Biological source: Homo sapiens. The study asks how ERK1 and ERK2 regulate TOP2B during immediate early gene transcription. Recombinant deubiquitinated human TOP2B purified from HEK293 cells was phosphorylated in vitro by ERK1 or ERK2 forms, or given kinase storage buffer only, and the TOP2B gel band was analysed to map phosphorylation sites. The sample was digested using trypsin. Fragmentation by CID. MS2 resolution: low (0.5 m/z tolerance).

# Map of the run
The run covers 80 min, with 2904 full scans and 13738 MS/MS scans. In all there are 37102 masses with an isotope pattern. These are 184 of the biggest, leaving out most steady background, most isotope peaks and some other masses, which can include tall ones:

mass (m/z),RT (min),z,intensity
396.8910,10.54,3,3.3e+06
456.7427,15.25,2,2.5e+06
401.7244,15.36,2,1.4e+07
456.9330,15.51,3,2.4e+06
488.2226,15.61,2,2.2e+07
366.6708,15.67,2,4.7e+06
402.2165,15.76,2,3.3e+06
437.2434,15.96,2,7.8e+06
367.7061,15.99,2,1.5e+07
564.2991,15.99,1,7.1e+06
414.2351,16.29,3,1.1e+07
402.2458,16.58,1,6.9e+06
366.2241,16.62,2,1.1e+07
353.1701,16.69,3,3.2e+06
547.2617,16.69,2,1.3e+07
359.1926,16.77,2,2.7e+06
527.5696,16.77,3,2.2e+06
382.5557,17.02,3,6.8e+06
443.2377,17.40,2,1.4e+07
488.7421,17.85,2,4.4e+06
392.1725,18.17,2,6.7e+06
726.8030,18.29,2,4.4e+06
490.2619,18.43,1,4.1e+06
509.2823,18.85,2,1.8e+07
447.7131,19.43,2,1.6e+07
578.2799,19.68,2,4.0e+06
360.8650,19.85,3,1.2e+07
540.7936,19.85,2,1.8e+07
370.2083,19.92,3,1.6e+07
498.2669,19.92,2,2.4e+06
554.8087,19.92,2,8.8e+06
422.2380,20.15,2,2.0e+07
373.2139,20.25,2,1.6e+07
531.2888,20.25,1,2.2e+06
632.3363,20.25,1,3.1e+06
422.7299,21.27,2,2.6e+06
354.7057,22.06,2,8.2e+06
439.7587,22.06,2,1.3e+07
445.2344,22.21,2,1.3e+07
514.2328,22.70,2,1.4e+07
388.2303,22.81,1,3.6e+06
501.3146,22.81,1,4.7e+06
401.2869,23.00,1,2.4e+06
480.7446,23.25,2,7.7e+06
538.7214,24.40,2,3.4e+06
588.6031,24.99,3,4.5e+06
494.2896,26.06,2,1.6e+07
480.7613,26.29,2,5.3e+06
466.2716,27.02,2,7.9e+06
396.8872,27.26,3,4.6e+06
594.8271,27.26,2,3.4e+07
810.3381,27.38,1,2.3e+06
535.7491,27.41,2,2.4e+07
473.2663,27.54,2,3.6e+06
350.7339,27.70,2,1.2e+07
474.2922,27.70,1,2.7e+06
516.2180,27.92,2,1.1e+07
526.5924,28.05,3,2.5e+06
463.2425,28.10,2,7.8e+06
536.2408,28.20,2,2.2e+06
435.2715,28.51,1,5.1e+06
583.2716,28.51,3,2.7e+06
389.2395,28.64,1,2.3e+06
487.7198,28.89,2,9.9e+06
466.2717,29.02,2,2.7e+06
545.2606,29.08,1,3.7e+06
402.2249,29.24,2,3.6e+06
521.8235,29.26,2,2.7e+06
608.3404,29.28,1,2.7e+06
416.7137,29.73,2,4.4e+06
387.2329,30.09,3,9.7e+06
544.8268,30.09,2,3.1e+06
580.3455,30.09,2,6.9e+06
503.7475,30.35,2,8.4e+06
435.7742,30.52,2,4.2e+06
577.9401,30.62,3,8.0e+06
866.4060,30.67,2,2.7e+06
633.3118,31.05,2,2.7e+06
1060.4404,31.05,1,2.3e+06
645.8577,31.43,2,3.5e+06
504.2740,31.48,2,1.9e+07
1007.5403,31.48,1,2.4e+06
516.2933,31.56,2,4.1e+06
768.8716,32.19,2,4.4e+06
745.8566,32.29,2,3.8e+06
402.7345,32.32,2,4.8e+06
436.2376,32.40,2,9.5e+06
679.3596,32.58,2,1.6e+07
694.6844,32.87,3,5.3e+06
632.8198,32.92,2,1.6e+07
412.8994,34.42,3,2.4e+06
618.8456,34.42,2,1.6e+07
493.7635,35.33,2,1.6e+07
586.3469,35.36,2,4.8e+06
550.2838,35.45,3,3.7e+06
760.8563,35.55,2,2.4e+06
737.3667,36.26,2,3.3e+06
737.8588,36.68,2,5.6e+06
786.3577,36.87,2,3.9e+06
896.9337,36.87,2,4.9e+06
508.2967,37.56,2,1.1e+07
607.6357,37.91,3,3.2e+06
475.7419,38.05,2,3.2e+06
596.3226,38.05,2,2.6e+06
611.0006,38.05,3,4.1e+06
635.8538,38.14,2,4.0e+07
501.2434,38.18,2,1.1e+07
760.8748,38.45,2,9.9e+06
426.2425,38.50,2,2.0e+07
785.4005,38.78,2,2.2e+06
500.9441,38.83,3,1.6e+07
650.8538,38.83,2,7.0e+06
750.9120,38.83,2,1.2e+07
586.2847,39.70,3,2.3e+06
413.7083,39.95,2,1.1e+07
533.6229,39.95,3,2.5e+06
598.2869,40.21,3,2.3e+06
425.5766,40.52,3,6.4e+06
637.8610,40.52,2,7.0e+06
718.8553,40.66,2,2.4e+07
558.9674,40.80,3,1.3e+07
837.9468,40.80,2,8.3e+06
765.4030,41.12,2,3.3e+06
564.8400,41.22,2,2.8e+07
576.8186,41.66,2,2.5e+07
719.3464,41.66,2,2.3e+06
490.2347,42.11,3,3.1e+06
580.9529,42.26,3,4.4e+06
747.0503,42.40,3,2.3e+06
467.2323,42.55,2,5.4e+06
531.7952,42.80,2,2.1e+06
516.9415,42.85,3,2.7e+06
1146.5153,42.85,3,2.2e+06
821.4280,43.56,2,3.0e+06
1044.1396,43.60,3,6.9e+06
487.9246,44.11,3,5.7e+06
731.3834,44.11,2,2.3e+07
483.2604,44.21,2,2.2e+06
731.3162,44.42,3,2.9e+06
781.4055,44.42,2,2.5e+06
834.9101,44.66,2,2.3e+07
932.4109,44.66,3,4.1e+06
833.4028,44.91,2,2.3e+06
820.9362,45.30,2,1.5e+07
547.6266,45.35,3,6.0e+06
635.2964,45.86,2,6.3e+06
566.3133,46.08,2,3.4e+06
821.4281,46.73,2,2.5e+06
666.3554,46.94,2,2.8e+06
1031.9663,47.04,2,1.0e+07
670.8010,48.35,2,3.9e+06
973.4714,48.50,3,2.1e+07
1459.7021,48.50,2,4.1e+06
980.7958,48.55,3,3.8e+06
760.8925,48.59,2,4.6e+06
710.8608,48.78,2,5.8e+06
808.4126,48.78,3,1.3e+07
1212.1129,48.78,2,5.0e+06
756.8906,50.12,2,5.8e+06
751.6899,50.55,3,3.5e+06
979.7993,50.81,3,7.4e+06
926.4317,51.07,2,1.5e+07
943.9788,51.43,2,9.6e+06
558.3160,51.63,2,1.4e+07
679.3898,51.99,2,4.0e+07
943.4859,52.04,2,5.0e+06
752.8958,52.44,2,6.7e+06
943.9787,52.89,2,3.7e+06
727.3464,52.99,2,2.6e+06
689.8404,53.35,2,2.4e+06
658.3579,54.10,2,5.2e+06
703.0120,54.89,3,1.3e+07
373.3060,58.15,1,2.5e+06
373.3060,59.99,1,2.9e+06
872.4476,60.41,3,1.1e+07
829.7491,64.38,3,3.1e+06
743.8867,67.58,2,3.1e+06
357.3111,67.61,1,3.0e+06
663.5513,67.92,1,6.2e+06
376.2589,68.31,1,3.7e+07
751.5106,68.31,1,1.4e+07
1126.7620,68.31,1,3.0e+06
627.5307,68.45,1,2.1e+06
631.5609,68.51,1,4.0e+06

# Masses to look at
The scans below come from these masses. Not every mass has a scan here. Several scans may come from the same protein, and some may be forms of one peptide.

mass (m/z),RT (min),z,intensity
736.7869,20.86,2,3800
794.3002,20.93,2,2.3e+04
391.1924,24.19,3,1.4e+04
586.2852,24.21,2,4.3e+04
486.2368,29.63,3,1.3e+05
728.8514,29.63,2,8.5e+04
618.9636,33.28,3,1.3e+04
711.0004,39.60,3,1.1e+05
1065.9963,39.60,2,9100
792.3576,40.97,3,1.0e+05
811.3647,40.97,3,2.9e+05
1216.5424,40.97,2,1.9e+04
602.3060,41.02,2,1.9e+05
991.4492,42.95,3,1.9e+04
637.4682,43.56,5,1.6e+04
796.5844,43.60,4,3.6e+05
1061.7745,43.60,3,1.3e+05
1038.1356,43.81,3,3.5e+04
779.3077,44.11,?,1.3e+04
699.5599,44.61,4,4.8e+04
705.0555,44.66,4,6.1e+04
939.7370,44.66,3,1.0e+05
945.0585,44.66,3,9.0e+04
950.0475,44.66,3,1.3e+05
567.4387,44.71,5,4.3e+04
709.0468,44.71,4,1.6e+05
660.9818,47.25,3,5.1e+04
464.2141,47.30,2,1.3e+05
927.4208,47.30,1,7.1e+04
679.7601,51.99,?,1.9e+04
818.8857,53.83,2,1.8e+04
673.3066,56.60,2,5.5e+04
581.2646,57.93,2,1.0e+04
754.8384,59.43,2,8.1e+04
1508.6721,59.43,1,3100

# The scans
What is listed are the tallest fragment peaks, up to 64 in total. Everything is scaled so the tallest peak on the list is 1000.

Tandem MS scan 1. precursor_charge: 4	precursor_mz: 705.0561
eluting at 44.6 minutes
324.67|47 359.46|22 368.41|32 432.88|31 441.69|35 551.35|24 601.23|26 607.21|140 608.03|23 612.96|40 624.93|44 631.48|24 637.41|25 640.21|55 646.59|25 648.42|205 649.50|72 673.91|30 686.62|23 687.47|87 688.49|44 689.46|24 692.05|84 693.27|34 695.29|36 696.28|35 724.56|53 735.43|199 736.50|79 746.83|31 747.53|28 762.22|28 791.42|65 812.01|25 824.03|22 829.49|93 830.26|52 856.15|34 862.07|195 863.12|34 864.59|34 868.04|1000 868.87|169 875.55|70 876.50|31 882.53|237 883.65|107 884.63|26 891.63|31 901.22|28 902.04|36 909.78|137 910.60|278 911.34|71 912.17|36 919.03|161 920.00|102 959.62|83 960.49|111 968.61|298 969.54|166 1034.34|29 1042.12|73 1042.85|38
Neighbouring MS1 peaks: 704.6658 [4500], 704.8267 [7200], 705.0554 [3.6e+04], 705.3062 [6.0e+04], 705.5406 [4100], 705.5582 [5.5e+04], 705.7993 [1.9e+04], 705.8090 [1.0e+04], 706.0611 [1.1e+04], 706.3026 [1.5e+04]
Potential peptides: no confident match

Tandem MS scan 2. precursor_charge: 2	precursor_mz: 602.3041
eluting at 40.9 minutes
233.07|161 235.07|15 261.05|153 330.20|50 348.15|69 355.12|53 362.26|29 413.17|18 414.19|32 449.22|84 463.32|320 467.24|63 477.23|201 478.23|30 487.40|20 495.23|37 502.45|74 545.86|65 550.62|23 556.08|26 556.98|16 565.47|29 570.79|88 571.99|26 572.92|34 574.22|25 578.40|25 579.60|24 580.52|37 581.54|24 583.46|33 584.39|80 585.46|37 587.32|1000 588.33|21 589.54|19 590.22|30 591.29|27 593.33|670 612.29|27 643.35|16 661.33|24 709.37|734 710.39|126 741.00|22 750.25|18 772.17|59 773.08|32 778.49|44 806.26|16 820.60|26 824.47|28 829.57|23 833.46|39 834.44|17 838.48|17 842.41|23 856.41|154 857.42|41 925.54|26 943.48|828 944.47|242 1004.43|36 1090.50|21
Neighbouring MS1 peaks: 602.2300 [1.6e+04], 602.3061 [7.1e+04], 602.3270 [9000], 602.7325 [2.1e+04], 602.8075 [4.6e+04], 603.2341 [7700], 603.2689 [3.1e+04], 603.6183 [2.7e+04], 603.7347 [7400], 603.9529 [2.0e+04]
Potential peptides: {"LFSFPSYSQK": "99%"}
What each peak is:
233.07 a2
261.05 b2
330.20 b3-H2O
348.15 b3
362.26 y3
463.32 y8-H2O 2+
467.24 a4
477.23 b4-H2O
495.23 b4
545.86 y9 2+
574.22 b5-H2O
593.33 precursor-H2O 2+
612.29 y5
661.33 b6-H2O
709.37 y6
710.39 y6 iso1
824.47 b7-H2O
842.41 b7
856.41 y7
857.42 y7 iso1
943.48 y8
944.47 y8 iso1
1090.50 y9

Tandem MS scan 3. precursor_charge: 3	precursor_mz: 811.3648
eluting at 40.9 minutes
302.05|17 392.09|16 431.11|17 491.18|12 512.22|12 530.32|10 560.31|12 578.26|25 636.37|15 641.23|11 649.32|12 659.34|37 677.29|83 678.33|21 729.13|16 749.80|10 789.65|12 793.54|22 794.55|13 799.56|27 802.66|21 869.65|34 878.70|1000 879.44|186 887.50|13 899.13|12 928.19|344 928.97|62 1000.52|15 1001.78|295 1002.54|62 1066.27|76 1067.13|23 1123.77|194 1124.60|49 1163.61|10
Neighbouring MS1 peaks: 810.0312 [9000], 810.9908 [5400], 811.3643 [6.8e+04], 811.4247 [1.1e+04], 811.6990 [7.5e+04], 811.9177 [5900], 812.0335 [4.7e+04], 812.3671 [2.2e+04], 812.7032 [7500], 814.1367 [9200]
Potential peptides: {"GEDEFVPSDGLDKDEYTFSPGK": "90%"}
What each peak is:
431.11 b4
578.26 b5
659.34 b6-H2O
677.29 b6
678.33 b6 iso1
799.56 y7
869.65 y16-H2O 2+
878.70 y16 2+
928.19 y17 2+
1001.78 y18 2+
1123.77 y20 2+

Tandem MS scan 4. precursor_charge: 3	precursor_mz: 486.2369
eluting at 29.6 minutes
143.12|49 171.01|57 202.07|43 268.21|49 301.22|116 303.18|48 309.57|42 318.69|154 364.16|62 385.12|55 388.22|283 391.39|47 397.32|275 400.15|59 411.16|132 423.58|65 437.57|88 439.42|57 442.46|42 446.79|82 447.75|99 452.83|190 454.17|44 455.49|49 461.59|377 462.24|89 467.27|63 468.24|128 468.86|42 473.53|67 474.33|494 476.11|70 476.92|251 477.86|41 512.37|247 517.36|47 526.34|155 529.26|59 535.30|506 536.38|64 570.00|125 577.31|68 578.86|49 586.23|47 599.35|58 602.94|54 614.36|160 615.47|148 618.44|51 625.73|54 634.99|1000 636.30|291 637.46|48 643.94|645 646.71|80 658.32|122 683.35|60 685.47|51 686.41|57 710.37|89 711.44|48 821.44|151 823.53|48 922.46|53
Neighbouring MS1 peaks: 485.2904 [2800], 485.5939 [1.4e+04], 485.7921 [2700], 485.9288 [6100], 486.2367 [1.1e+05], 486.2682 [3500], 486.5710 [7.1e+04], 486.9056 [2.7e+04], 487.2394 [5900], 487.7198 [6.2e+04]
Potential peptides: {"GLDKDEYTFSPGK": "99%"}
What each peak is:
143.12 a2
301.22 y3
318.69 y6 2+
388.22 y4
397.32 b4-NH3
400.15 y7 2+
411.16 b7 2+
452.83 b8-H2O 2+
461.59 b8 2+
517.36 y5-H2O
526.34 b9-H2O 2+
529.26 b5
535.30 y5
536.38 y5 iso1
570.00 b10-H2O 2+
578.86 b10 2+
586.23 y10 2+
634.99 y11-H2O 2+
636.30 y6
637.46 y6 iso1
643.94 y11 2+
646.71 b12-H2O 2+
658.32 b6
821.44 b7
922.46 b8

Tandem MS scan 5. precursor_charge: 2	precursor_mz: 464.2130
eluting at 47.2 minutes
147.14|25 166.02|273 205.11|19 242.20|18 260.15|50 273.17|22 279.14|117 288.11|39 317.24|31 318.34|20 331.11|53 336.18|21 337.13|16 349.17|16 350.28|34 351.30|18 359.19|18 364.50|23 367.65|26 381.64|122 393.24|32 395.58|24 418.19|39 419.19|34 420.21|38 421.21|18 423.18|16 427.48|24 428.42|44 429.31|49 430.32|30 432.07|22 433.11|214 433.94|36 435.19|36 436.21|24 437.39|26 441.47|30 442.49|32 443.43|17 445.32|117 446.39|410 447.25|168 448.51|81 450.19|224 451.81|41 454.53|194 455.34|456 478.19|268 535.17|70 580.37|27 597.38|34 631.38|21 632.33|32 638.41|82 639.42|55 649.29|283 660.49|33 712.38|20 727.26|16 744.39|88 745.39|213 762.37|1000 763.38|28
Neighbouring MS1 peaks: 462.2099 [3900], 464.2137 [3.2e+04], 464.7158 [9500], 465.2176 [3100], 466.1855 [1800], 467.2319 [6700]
Potential peptides: {"SQDFGNLF": "99%"}
What each peak is:
166.02 y1
279.14 y2
331.11 b3
393.24 y3
433.11 y4-NH3
433.94 y4-NH3 iso1
450.19 y4
455.34 precursor-H2O 2+
478.19 b4
535.17 b5
649.29 b6
744.39 b7-H2O
745.39 b7-NH3
762.37 b7
763.38 b7 iso1

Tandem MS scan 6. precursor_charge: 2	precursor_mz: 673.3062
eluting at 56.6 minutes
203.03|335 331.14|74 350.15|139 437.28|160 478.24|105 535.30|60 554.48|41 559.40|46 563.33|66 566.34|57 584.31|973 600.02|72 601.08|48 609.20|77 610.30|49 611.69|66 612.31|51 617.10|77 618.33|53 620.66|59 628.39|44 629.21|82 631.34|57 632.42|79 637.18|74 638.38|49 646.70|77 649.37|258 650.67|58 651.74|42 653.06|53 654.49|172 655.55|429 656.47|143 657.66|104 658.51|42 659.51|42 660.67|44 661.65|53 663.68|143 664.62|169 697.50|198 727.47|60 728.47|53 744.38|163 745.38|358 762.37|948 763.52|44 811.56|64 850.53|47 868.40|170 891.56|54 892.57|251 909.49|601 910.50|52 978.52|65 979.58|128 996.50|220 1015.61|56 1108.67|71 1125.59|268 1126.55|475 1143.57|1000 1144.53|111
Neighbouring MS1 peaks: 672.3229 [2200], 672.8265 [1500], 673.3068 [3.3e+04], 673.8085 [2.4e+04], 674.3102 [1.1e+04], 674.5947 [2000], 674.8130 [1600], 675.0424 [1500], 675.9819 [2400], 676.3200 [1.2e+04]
Against scan 5, this peptide measures about 418.19 Da heavier. Shared peaks include scan 5's b3, b4, b5, b6 and b7. Shifted by that mass: that scan's y1 to 584.31 (y5 here), y2 to 697.50 (y6 here), y3 to 811.56 (y7 here), y4 to 868.40 (y8 here).
Potential peptides: {"SQDFGNLFSFPS": "99%"}
What each peak is:
203.03 y2
331.14 b3
350.15 y3
437.28 y4
478.24 b4
535.30 b5
566.34 y5-H2O
584.31 y5
631.34 b6-H2O
632.42 b6-NH3
649.37 b6
664.62 precursor-H2O 2+
697.50 y6
744.38 b7-H2O
745.38 b7-NH3
762.37 b7
763.52 b7 iso1
811.56 y7
850.53 y8-H2O
868.40 y8
891.56 b8-H2O
909.49 b8
910.50 b8 iso1
978.52 b9-H2O
996.50 b9
1015.61 y9
1125.59 b10-H2O
1126.55 b10-NH3
1143.57 b10
1144.53 b10 iso1

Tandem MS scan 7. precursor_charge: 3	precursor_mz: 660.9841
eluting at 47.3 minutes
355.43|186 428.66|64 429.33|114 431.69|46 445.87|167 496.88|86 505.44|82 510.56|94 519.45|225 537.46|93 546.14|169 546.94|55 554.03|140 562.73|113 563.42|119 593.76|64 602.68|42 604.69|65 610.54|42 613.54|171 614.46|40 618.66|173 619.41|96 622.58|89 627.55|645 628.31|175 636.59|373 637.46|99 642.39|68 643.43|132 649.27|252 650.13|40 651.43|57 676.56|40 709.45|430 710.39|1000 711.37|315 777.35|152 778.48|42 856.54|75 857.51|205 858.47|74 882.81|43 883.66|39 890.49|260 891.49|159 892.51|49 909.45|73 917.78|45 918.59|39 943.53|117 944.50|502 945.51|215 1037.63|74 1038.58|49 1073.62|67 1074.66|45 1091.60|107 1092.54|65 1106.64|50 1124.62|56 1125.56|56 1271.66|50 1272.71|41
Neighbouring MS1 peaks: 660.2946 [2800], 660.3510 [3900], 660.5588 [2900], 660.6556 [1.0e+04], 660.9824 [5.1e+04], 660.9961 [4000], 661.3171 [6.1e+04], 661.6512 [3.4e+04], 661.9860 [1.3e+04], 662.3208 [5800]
Potential peptides: {"KSQDFGNLFSFPSYSQ(deam)K": "95%"}
What each peak is:
429.33 y7 2+
445.87 b8 2+
519.45 b9 2+
537.46 y9-H2O 2+
546.14 y9 2+
554.03 b10-H2O 2+
562.73 b10 2+
627.55 b11-H2O 2+
636.59 b11 2+
710.39 y6
711.37 y6 iso1
777.35 b7
778.48 b7 iso1
857.51 y7
858.47 y7 iso1
890.49 b8
891.49 b8 iso1
944.50 y8
945.51 y8 iso1
1037.63 b9
1038.58 b9 iso1
1091.60 y9
1092.54 y9 iso1
1106.64 b10-H2O
1124.62 b10
1271.66 b11
1272.71 b11 iso1

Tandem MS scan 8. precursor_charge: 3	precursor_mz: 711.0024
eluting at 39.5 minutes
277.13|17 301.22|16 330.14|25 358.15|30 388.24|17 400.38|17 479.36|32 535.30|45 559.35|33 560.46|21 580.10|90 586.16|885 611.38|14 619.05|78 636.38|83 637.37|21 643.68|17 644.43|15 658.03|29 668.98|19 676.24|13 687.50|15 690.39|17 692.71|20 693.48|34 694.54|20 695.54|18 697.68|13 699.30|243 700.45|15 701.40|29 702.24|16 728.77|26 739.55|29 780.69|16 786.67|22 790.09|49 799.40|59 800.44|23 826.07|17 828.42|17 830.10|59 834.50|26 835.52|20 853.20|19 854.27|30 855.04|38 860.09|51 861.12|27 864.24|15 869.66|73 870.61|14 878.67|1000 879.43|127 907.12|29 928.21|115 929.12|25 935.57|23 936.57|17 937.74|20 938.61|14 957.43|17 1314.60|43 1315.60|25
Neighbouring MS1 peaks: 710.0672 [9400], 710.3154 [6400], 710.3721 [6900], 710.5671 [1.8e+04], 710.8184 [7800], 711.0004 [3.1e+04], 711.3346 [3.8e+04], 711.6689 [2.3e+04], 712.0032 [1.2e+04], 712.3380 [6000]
Potential peptides: {"EFVPSDGLDKDEYTFSPGK": "99%"}
What each peak is:
358.15 b3-H2O
535.30 y5
580.10 y16-H2O 3+
586.16 y10 2+ or y16 3+
636.38 y6
637.37 y6 iso1
728.77 y13 2+
786.67 y14 2+
799.40 y7
800.44 y7 iso1
830.10 y15 2+
878.67 y16 2+
928.21 y17 2+ or y8
1314.60 b12-H2O

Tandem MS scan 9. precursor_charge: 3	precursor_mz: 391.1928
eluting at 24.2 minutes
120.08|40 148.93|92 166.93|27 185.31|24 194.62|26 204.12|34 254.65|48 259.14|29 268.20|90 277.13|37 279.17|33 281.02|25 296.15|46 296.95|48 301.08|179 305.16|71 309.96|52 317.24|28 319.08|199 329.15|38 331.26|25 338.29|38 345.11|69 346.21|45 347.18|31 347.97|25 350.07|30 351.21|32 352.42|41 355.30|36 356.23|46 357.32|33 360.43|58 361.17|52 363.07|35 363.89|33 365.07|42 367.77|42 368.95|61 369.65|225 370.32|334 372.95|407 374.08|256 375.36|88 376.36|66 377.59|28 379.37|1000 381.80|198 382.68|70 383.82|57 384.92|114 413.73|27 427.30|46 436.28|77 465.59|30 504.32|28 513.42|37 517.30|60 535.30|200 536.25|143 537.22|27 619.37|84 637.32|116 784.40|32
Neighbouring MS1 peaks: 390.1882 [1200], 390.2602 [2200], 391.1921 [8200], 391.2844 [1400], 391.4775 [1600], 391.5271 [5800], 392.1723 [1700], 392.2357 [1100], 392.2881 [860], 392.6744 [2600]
Against scan 4, the neutral mass is about 285.13 Da lighter. Recurring here: that scan's y3 and y5. Shifted by that mass, divided by the ion's charge: that scan's b8 to 637.32 (b5 here), b10 2+ to 436.28 (b7 2+ here).
Potential peptides: {"KDEYTFSPGK": "99%"}
What each peak is:
120.08 imm. F
204.12 y2
268.20 y5 2+
301.08 y3
319.08 b5 2+ or y6 2+
436.28 b7 2+
535.30 y5
619.37 b5-H2O or y6-NH3
637.32 b5
784.40 b6

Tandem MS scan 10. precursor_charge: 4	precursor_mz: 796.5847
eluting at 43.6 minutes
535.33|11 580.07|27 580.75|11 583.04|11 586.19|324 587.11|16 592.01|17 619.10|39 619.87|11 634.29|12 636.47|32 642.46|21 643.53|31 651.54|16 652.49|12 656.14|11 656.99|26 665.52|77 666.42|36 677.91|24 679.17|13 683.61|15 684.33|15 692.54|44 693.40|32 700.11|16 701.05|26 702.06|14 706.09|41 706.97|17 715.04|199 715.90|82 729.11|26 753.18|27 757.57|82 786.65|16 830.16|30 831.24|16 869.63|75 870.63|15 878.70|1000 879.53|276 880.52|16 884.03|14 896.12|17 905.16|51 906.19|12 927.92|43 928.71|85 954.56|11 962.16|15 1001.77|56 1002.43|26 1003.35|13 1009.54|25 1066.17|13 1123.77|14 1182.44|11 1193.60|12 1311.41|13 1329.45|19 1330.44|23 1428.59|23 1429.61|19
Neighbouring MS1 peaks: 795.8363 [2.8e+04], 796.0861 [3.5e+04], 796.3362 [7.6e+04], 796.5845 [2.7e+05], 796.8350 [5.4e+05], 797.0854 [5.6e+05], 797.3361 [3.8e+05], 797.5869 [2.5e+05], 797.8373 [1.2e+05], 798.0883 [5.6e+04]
Against scan 3, this peptide measures about 751.24 Da heavier. Shared peaks include scan 3's y16 2+, y17 2+ and y18 2+. Moved by the same mass: scan 3's b6 to 1428.59 (b13 here).
Potential peptides: {"ASPITNDGEDEFVPSDGLDKDEYTFSPGK, carrying an iron(III) ion in place of three protons (+52.911 Da) at an undetermined site": "90%"}
What each peak is:
586.19 y16 3+ or y10 2+
636.47 y6
715.04 b13 2+
729.11 y13 2+
830.16 y15 2+
878.70 y16 2+
927.92 y17 2+
1001.77 y18 2+
1428.59 b13
1429.61 b13 iso1

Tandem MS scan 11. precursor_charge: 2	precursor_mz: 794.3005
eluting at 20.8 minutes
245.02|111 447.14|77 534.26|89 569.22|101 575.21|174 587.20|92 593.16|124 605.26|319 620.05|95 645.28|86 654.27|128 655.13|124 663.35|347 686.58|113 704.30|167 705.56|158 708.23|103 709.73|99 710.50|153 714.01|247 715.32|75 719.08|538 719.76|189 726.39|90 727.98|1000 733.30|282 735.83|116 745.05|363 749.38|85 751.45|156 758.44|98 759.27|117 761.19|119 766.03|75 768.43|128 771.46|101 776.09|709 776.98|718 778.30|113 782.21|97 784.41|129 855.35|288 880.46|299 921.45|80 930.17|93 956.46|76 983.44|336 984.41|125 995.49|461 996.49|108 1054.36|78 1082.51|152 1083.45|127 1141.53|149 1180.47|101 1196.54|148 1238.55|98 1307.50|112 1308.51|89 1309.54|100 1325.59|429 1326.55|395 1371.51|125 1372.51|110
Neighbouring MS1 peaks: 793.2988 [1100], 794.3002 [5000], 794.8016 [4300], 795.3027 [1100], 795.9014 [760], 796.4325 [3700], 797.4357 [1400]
Potential peptides: {"SEDDSAKFDSNEED": "99%"}
What each peak is:
447.14 b4
534.26 b5
575.21 y5-H2O
587.20 b6-H2O
593.16 y5
605.26 b6
663.35 b12 2+
686.58 y12 2+
708.23 y6
715.32 b7-H2O
727.98 b13 2+
733.30 b7
855.35 y7
880.46 b8
983.44 y8
984.41 y8 iso1
995.49 b9
996.49 b9 iso1
1082.51 b10
1083.45 b10 iso1
1141.53 y10
1196.54 b11
1238.55 y11-H2O
1307.50 b12-H2O
1325.59 b12
1326.55 b12 iso1
1371.51 y12
1372.51 y12 iso1

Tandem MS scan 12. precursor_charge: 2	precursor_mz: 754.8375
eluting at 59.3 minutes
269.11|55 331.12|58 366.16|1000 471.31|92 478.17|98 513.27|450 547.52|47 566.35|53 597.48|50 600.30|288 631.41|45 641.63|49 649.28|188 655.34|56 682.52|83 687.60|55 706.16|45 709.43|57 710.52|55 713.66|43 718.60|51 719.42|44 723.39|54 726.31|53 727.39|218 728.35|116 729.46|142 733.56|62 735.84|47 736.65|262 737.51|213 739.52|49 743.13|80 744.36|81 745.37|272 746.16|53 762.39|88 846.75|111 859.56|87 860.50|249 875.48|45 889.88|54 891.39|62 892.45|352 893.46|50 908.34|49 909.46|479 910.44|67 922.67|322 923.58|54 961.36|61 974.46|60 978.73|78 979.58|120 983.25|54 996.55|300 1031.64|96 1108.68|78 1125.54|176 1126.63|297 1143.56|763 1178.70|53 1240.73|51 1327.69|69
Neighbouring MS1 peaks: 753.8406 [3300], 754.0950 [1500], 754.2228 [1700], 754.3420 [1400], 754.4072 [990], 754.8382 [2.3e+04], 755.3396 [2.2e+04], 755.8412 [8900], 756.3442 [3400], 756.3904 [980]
Relative to scan 6, this peptide measures about 163.06 Da heavier. Shared peaks include scan 6's b3, b4, b6, b7, b8, b9 and b10. Moved by the same mass: scan 6's y2 to 366.16 (y3 here), y3 to 513.27 (y4 here), y4 to 600.30 (y5 here), y6 to 860.50 (y7 here), y7 to 974.46 (y8 here).
Potential peptides: {"SQDFGNLFSFPSY": "99%"}
What each peak is:
269.11 y2
331.12 b3
366.16 y3
478.17 b4
513.27 y4
600.30 y5
631.41 b6-H2O
649.28 b6
729.46 y6-H2O
744.36 b7-H2O
745.37 b7-NH3
762.39 b7
860.50 y7
891.39 b8-H2O
892.45 b8-NH3
893.46 b8-NH3 iso1
909.46 b8
910.44 b8 iso1
974.46 y8
996.55 b9
1031.64 y9
1125.54 b10-H2O
1143.56 b10
1178.70 y10
1240.73 b11
1327.69 b12

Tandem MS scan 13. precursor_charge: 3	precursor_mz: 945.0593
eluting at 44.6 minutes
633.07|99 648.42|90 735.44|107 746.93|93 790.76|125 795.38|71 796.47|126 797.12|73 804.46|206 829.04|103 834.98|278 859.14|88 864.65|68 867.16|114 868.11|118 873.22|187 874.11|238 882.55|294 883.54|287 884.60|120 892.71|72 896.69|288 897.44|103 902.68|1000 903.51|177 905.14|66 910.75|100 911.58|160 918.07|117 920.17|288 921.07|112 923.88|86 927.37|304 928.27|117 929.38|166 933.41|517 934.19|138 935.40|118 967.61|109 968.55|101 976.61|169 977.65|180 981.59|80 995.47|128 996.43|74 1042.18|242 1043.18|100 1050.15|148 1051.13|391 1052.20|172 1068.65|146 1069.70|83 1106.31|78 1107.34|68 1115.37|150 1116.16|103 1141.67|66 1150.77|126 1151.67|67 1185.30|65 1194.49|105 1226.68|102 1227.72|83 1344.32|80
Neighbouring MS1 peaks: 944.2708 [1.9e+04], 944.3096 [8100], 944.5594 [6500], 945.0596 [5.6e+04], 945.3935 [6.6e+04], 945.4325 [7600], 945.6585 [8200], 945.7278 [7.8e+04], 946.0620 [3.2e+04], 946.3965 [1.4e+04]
Potential peptides: {"SEDDSAKFDSNEEDSASVFSPSFGLK, carrying a calcium ion in place of two protons (+37.947 Da) at an undetermined site": "90%"}
What each peak is:
648.42 y6
735.44 y7
795.38 b14-H2O 2+
804.46 b14 2+
864.65 y8-H2O
882.55 y8
920.17 y17 2+
976.61 b18 2+
977.65 y18 2+
981.59 y9
995.47 b9
996.43 b9 iso1
1050.15 b19 2+
1051.13 y19 2+
1068.65 y10
1069.70 y10 iso1
1115.37 y20 2+
1141.67 y21-H2O 2+
1150.77 y21 2+
1226.68 y12
1227.72 y12 iso1
1344.32 b25 2+

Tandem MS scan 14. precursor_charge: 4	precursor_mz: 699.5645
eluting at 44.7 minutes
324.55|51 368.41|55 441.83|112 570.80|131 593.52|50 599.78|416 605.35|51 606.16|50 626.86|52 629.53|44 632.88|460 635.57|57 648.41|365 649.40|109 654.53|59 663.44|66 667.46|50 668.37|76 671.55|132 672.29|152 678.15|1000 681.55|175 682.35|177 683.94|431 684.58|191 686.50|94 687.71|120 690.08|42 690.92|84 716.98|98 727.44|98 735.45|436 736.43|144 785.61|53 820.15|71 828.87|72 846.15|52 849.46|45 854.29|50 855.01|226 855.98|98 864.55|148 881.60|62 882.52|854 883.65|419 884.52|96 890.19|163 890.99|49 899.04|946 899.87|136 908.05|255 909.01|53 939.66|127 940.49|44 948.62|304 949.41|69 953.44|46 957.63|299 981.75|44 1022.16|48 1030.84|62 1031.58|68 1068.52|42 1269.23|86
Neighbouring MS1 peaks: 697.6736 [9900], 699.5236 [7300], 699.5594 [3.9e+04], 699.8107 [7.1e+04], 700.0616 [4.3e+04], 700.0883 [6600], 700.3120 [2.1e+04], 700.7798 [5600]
Compared with scan 13, the neutral mass is about 37.93 Da lighter. The peaks in common include that scan's y6, y7, y8, y9 and y10. Moved by the same mass, divided by the ion's charge: that scan's b14 2+ to 785.61, b18 2+ to 957.63.
Potential peptides: {"SEDDSAKFDSNEEDSASVFSPSFGLK": "90%"}
What each peak is:
368.41 y7 2+
441.83 y8 2+
605.35 b6
648.41 y6
649.40 y6 iso1
671.55 y13 2+
735.45 y7
736.43 y7 iso1
785.61 b14 2+
828.87 b15 2+
864.55 b16 2+ or y8-H2O
882.52 y8
883.65 y8 iso1
899.04 b17-H2O 2+
908.05 b17 2+
948.62 b18-H2O 2+
957.63 b18 2+
981.75 y9
1068.52 y10

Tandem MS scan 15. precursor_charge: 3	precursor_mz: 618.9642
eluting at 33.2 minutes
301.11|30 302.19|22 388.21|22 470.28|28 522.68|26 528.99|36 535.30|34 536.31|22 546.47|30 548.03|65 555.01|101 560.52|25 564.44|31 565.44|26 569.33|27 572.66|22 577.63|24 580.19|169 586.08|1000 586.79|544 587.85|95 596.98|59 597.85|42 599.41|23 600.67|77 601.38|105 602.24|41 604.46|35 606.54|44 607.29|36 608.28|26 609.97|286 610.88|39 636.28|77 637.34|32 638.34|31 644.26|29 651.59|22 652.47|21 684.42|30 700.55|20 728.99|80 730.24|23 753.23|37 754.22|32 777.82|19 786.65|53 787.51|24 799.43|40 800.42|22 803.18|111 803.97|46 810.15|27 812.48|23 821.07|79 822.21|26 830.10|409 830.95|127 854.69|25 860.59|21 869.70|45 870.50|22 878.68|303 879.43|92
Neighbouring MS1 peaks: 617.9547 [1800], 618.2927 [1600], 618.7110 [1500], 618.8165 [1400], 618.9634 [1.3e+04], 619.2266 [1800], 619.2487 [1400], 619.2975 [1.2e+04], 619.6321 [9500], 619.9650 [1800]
Against scan 8, this peptide measures about 276.11 Da lighter. The peaks in common include that scan's y5, y6, y7, y15 2+ and y16 2+.
Potential peptides: {"VPSDGLDKDEYTFSPGK": "99%"}
What each peak is:
301.11 y3
388.21 y4
535.30 y5
569.33 b6
580.19 y16-H2O 3+
586.08 y16 3+ or y10 2+
601.38 b11-H2O 2+
636.28 y6
637.34 y6 iso1
684.42 b7
799.43 y7
800.42 y7 iso1
812.48 b8
830.10 y15 2+
878.68 y16 2+

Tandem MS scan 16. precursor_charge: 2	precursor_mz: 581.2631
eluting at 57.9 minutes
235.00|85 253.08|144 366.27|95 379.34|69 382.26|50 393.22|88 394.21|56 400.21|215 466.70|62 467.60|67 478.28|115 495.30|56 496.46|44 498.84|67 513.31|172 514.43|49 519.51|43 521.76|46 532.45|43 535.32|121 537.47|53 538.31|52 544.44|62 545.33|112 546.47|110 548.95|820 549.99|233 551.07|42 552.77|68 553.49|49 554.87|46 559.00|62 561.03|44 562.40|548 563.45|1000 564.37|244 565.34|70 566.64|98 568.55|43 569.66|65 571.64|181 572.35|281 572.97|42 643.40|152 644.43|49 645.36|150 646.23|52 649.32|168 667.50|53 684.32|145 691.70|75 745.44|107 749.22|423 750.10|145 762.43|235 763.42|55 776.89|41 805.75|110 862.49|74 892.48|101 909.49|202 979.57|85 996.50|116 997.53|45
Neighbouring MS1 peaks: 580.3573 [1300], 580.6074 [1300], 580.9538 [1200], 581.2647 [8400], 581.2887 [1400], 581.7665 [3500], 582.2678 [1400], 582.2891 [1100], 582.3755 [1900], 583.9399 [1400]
Compared with scan 6, this peptide measures about 184.09 Da lighter. The peaks in common include scan 6's b4, b5, b6, b7, b8 and b9. Moved by the same mass: scan 6's y4 to 253.08 (y2 here), y5 to 400.21 (y3 here), y6 to 513.31 (y4 here), y8 to 684.32 (y6 here).
Potential peptides: {"SQDFGNLFSF": "99%"}
What each peak is:
253.08 y2
382.26 y3-H2O
400.21 y3
478.28 b4
495.30 y4-H2O
513.31 y4
514.43 y4 iso1
535.32 b5
572.35 precursor-H2O 2+
649.32 b6
684.32 y6
745.44 b7-NH3
762.43 b7
763.42 b7 iso1
892.48 b8-NH3
909.49 b8
979.57 b9-NH3
996.50 b9
997.53 b9 iso1

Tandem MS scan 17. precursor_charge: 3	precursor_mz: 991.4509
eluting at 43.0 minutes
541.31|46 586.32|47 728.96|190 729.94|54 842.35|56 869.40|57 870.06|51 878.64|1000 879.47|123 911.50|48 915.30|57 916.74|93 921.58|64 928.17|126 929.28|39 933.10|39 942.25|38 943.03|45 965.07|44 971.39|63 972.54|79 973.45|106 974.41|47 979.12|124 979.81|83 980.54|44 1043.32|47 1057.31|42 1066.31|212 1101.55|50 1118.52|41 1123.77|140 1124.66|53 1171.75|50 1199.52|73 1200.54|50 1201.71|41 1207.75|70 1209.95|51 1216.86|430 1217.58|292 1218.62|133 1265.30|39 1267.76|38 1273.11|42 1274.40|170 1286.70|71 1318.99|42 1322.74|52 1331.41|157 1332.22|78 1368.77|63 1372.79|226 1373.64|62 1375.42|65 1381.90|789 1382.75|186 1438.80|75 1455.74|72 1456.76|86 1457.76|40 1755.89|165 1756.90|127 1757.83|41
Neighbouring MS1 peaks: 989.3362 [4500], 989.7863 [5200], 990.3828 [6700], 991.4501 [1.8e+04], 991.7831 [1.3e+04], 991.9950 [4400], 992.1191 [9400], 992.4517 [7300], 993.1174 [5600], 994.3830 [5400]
Relative to scan 3, this peptide measures about 540.26 Da heavier. Shared peaks include that scan's y16 2+, y17 2+ and y20 2+. Moved by the same mass: that scan's b4 to 971.39 (b9 here), b5 to 1118.52 (b10 here), b6 to 1217.58 (b11 here).
Potential peptides: {"PITNDGEDEFVPSDGLDKDEYTFSPGK": "99%"}
What each peak is:
541.31 b5
728.96 y13 2+
842.35 b8
878.64 y16 2+
911.50 y8-NH3
928.17 y17 2+
971.39 b9
1043.32 y9
1066.31 y19 2+
1101.55 b10-NH3
1118.52 b10
1123.77 y20 2+
1171.75 y10
1199.52 b11-H2O
1216.86 y22 2+
1217.58 b11
1218.62 b11 iso1
1274.40 y23 2+
1286.70 y11
1331.41 y24 2+
1372.79 y25-H2O 2+
1381.90 y25 2+
1456.76 y13
1457.76 y13 iso1
1755.89 y16
1756.90 y16 iso1

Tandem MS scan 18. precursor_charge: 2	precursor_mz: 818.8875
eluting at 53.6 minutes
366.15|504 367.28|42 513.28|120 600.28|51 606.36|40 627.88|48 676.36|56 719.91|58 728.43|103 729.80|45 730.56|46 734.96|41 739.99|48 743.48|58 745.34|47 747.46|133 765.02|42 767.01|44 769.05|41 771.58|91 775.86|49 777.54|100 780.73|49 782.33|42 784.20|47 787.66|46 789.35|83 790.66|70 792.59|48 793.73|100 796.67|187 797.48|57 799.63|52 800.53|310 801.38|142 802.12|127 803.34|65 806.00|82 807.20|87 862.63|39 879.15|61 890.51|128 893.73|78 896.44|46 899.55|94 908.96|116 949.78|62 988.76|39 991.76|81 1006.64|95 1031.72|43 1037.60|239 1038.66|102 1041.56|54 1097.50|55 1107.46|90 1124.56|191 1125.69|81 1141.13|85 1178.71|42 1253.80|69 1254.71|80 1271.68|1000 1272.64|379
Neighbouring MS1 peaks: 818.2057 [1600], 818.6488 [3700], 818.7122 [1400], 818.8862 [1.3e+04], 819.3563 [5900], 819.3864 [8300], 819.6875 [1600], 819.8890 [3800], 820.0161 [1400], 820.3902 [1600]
Relative to scan 12, the neutral mass is about 128.10 Da heavier. Recurring here: scan 12's y3, y4, y5 and y10. Shifted by that mass: that scan's b4 to 606.36 (b5 here), b6 to 777.54 (b7 here), b7 to 890.51 (b8 here), b8 to 1037.60 (b9 here), b9 to 1124.56 (b10 here).
Potential peptides: {"KSQDFGNLFSFPSY": "99%"}
What each peak is:
366.15 y3
367.28 y3 iso1
513.28 y4
600.28 y5
606.36 b5
728.43 b13 2+
747.46 y6
777.54 b7
890.51 b8
1037.60 b9
1038.66 b9 iso1
1124.56 b10
1125.69 b10 iso1
1178.71 y10
1253.80 b11-H2O
1254.71 b11-NH3
1271.68 b11
1272.64 b11 iso1

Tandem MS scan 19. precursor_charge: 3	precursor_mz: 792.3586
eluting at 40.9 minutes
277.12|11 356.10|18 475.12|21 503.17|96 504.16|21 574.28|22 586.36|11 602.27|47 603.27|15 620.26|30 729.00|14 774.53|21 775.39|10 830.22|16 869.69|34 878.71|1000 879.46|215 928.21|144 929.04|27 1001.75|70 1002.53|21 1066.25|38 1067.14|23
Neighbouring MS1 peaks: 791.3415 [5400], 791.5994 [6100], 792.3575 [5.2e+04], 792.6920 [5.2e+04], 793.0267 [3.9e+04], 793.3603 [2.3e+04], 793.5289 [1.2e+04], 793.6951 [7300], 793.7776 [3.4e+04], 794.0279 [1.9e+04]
Against scan 3, the neutral mass is about 57.02 Da lighter. The two peak together, so the shorter may have broken off the longer in the ion source. The peaks in common include that scan's y16 2+ and y18 2+. Moved by the same mass: that scan's b6 to 620.26 (b5 here).
Potential peptides: {"EDEFVPSDGLDKDEYTFSPGK": "90%"}
What each peak is:
503.17 b4-H2O
504.16 b4-H2O iso1
602.27 b5-H2O
603.27 b5-H2O iso1
620.26 b5
878.71 y16 2+
928.21 y17 2+ or y8
1001.75 y18 2+
1066.25 y19 2+

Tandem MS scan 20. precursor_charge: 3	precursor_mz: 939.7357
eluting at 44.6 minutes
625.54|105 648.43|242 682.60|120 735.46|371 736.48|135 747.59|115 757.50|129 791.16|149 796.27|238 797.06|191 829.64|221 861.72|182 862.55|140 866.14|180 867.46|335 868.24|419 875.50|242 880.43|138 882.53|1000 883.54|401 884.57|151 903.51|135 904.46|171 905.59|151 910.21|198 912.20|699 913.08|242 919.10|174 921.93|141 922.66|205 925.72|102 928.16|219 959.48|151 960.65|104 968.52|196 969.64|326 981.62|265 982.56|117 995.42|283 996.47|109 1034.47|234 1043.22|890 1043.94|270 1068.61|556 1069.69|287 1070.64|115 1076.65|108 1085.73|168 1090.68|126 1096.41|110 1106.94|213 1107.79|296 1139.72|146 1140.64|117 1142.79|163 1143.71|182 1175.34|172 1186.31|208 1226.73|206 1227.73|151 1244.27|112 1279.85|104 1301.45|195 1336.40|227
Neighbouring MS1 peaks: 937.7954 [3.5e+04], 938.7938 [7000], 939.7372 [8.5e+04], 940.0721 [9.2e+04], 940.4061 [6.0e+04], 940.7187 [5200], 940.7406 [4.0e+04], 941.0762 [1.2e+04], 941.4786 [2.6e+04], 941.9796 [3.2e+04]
Compared with scan 14, the neutral mass is about 21.96 Da heavier. Shared peaks include scan 14's y6, y7, y8, y9 and y10. Moved by the same mass, divided by the ion's charge: that scan's b14 2+ to 796.27, b17 2+ to 919.10, b18 2+ to 968.52, y13 2+ to 682.60.
Potential peptides: {"SEDDSAKFDSNEEDSASVFSPSFGLK and a sodium ion in place of a proton (+21.982 Da), position not fixed by the fragments": "90%"}
What each peak is:
648.43 y6
682.60 y13 2+
735.46 y7
736.48 y7 iso1
796.27 b14 2+
875.50 b16 2+
880.43 b8
882.53 y8
883.54 y8 iso1
912.20 y17 2+
919.10 b17 2+
968.52 b18 2+
969.64 y18 2+
981.62 y9
982.56 y9 iso1
995.42 b9
996.47 b9 iso1
1043.22 y19 2+
1068.61 y10
1069.69 y10 iso1
1085.73 b20 2+
1139.72 y11
1140.64 y11 iso1
1142.79 y21 2+
1186.31 y22 2+
1226.73 y12
1227.73 y12 iso1
1279.85 b24 2+

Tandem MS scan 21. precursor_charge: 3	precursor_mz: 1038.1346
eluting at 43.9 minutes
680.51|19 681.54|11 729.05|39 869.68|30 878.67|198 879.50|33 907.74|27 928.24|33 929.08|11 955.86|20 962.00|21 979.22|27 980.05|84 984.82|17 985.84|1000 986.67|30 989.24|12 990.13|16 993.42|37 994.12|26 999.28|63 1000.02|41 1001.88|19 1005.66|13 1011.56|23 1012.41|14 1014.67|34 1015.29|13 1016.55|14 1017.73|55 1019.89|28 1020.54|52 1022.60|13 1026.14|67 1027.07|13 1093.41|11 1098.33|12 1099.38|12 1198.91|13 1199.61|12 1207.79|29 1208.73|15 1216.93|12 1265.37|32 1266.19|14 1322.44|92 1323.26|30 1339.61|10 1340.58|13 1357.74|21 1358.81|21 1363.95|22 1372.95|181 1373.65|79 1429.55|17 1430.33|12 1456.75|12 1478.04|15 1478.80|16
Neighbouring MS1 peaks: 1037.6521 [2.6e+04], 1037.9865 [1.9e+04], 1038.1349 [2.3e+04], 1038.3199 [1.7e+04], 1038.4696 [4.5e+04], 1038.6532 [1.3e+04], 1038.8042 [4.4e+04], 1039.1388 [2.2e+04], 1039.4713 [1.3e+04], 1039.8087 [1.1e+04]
Potential peptides: {"ASPITND(-h2o)GEDEFVPSDGLDKDEYTFSPGK": "10%", "ASPITNDGED(-h2o)EFVPSDGLDKDEYTFSPGK": "10%", "ASPITNDGEDE(-h2o)FVPSDGLDKDEYTFSPGK": "5%", "ASPITNDGE(-h2o)DEFVPSDGLDKDEYTFSPGK": "5%"}
The peaks do not settle the modification site.
What each peak is for the leading candidate:
729.05 y13 2+
878.67 y16 2+
985.84 y27 3+
1265.37 y23 2+
1322.44 y24 2+
1357.74 b13
1358.81 b13 iso1
1372.95 y25 2+

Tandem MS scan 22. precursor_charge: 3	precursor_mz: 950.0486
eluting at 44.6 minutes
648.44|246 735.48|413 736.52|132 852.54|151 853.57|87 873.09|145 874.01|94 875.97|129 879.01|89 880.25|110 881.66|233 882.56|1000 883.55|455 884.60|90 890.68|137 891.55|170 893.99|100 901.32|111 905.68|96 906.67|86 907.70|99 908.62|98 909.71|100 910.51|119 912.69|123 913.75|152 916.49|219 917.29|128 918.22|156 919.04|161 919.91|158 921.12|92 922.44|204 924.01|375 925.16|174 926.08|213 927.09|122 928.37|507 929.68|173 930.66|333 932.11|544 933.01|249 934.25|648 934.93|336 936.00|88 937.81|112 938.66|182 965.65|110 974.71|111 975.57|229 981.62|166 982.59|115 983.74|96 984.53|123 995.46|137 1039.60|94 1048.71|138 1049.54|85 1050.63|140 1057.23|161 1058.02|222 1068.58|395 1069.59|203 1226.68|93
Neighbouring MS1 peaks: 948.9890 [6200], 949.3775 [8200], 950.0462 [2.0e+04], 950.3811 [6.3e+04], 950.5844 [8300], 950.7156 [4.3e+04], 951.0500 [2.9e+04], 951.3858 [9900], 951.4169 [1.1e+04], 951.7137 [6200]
Potential peptides: {"SEDDSAKFDSNEEDSASVFSPSFGLK with an iron(III) ion in place of three protons (+52.911 Da); the site is not settled": "40%"}
What each peak is:
648.44 y6
735.48 y7
736.52 y7 iso1
882.56 y8
883.55 y8 iso1
934.25 b17 2+
981.62 y9
982.59 y9 iso1
995.46 b9
1050.63 y10-H2O
1068.58 y10
1069.59 y10 iso1
1226.68 y12

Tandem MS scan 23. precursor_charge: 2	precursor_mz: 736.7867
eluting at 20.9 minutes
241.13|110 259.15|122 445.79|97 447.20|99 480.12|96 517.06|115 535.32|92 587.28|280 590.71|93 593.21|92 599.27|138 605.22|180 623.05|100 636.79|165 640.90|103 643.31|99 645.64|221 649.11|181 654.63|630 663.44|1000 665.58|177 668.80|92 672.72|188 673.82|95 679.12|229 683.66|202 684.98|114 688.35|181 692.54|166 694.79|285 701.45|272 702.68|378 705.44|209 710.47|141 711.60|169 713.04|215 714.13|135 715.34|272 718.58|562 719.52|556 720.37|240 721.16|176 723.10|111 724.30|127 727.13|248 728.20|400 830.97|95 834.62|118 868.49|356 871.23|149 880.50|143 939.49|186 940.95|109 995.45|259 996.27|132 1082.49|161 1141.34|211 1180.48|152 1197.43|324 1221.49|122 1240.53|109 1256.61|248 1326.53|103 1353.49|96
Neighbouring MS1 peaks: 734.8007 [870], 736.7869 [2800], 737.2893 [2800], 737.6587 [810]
Relative to scan 11, this peptide measures about 115.03 Da lighter. The peaks in common include scan 11's b4, b6, b8, b9, b10 and b12 2+. Moved by the same mass: that scan's y6 to 593.21 (y5 here), y8 to 868.49 (y7 here), y12 to 1256.61 (y11 here).
Potential peptides: {"SEDDSAKFDSNEE": "99%"}
What each peak is:
259.15 y2-H2O
447.20 b4
587.28 b6-H2O
593.21 y5
605.22 b6
663.44 b12 2+
715.34 b7-H2O
728.20 precursor-H2O 2+
868.49 y7
880.50 b8
939.49 y8
995.45 b9
996.27 b9 iso1
1082.49 b10
1141.34 y10
1256.61 y11

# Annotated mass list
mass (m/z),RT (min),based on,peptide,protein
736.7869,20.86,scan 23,SEDDSAKFDSNEE,TOP2B
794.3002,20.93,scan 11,SEDDSAKFDSNEED,TOP2B
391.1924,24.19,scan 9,KDEYTFSPGK,TOP2B
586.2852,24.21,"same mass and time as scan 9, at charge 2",KDEYTFSPGK,TOP2B
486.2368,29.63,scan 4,GLDKDEYTFSPGK,TOP2B
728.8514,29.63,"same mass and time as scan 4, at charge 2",GLDKDEYTFSPGK,TOP2B
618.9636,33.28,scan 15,VPSDGLDKDEYTFSPGK,TOP2B
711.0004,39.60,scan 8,EFVPSDGLDKDEYTFSPGK,TOP2B
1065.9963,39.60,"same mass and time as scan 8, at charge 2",EFVPSDGLDKDEYTFSPGK,TOP2B
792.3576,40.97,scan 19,EDEFVPSDGLDKDEYTFSPGK,TOP2B
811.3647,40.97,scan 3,GEDEFVPSDGLDKDEYTFSPGK,TOP2B
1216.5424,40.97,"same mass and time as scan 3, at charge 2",GEDEFVPSDGLDKDEYTFSPGK,TOP2B
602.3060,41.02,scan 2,LFSFPSYSQK,TOP2B
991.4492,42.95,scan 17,PITNDGEDEFVPSDGLDKDEYTFSPGK,TOP2B
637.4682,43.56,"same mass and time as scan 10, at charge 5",ASPITNDGEDEFVPSDGLDKDEYTFSPGK with an iron(III) ion in place of three protons (+52.911 Da) (unlocalised),TOP2B
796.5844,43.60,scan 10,ASPITNDGEDEFVPSDGLDKDEYTFSPGK with an iron(III) ion in place of three protons (+52.911 Da); the site is not settled,TOP2B
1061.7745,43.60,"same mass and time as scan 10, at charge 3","ASPITNDGEDEFVPSDGLDKDEYTFSPGK and an iron(III) ion in place of three protons (+52.911 Da), position not fixed by the fragments",TOP2B
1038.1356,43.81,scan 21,ASPITND(-h2o)GEDEFVPSDGLDKDEYTFSPGK (only a guess),"TOP2B, if the peptide is right"
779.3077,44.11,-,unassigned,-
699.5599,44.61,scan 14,SEDDSAKFDSNEEDSASVFSPSFGLK,TOP2B
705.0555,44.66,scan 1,unassigned,-
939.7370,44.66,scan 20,"SEDDSAKFDSNEEDSASVFSPSFGLK, carrying a sodium ion in place of a proton (+21.982 Da) at an undetermined site",TOP2B
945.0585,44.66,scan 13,SEDDSAKFDSNEEDSASVFSPSFGLK + a calcium ion in place of two protons (+37.947 Da) (site open),TOP2B
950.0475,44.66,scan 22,SEDDSAKFDSNEEDSASVFSPSFGLK with an iron(III) ion in place of three protons (+52.911 Da) (unlocalised) (only a guess),"TOP2B, if the peptide is right"
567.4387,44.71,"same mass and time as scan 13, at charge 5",SEDDSAKFDSNEEDSASVFSPSFGLK with a calcium ion in place of two protons (+37.947 Da) (unlocalised),TOP2B
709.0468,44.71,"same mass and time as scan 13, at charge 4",SEDDSAKFDSNEEDSASVFSPSFGLK with a calcium ion in place of two protons (+37.947 Da) (unlocalised),TOP2B
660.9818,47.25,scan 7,KSQDFGNLFSFPSYSQ(deam)K,TOP2B
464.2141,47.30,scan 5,SQDFGNLF,TOP2B
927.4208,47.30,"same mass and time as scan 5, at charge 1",SQDFGNLF,TOP2B
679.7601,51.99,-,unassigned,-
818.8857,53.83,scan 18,KSQDFGNLFSFPSY,TOP2B
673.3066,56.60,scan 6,SQDFGNLFSFPS,TOP2B
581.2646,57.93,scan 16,SQDFGNLFSF,TOP2B
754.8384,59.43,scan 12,SQDFGNLFSFPSY,TOP2B
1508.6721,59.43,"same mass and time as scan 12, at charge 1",SQDFGNLFSFPSY,TOP2B

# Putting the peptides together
- Scans 2, 3, 4, 5, 6, 7, 8, 9, 10, 11, 12, 13, 14, 15, 16, 17, 18, 19, 20 and 23: 18 peptides of DNA topoisomerase 2-beta (TOP2B, Q02880). These scans cover residues 1399-1427 and 1440-1482 of its 1626 residues. Scans 21 and 22 may belong here too.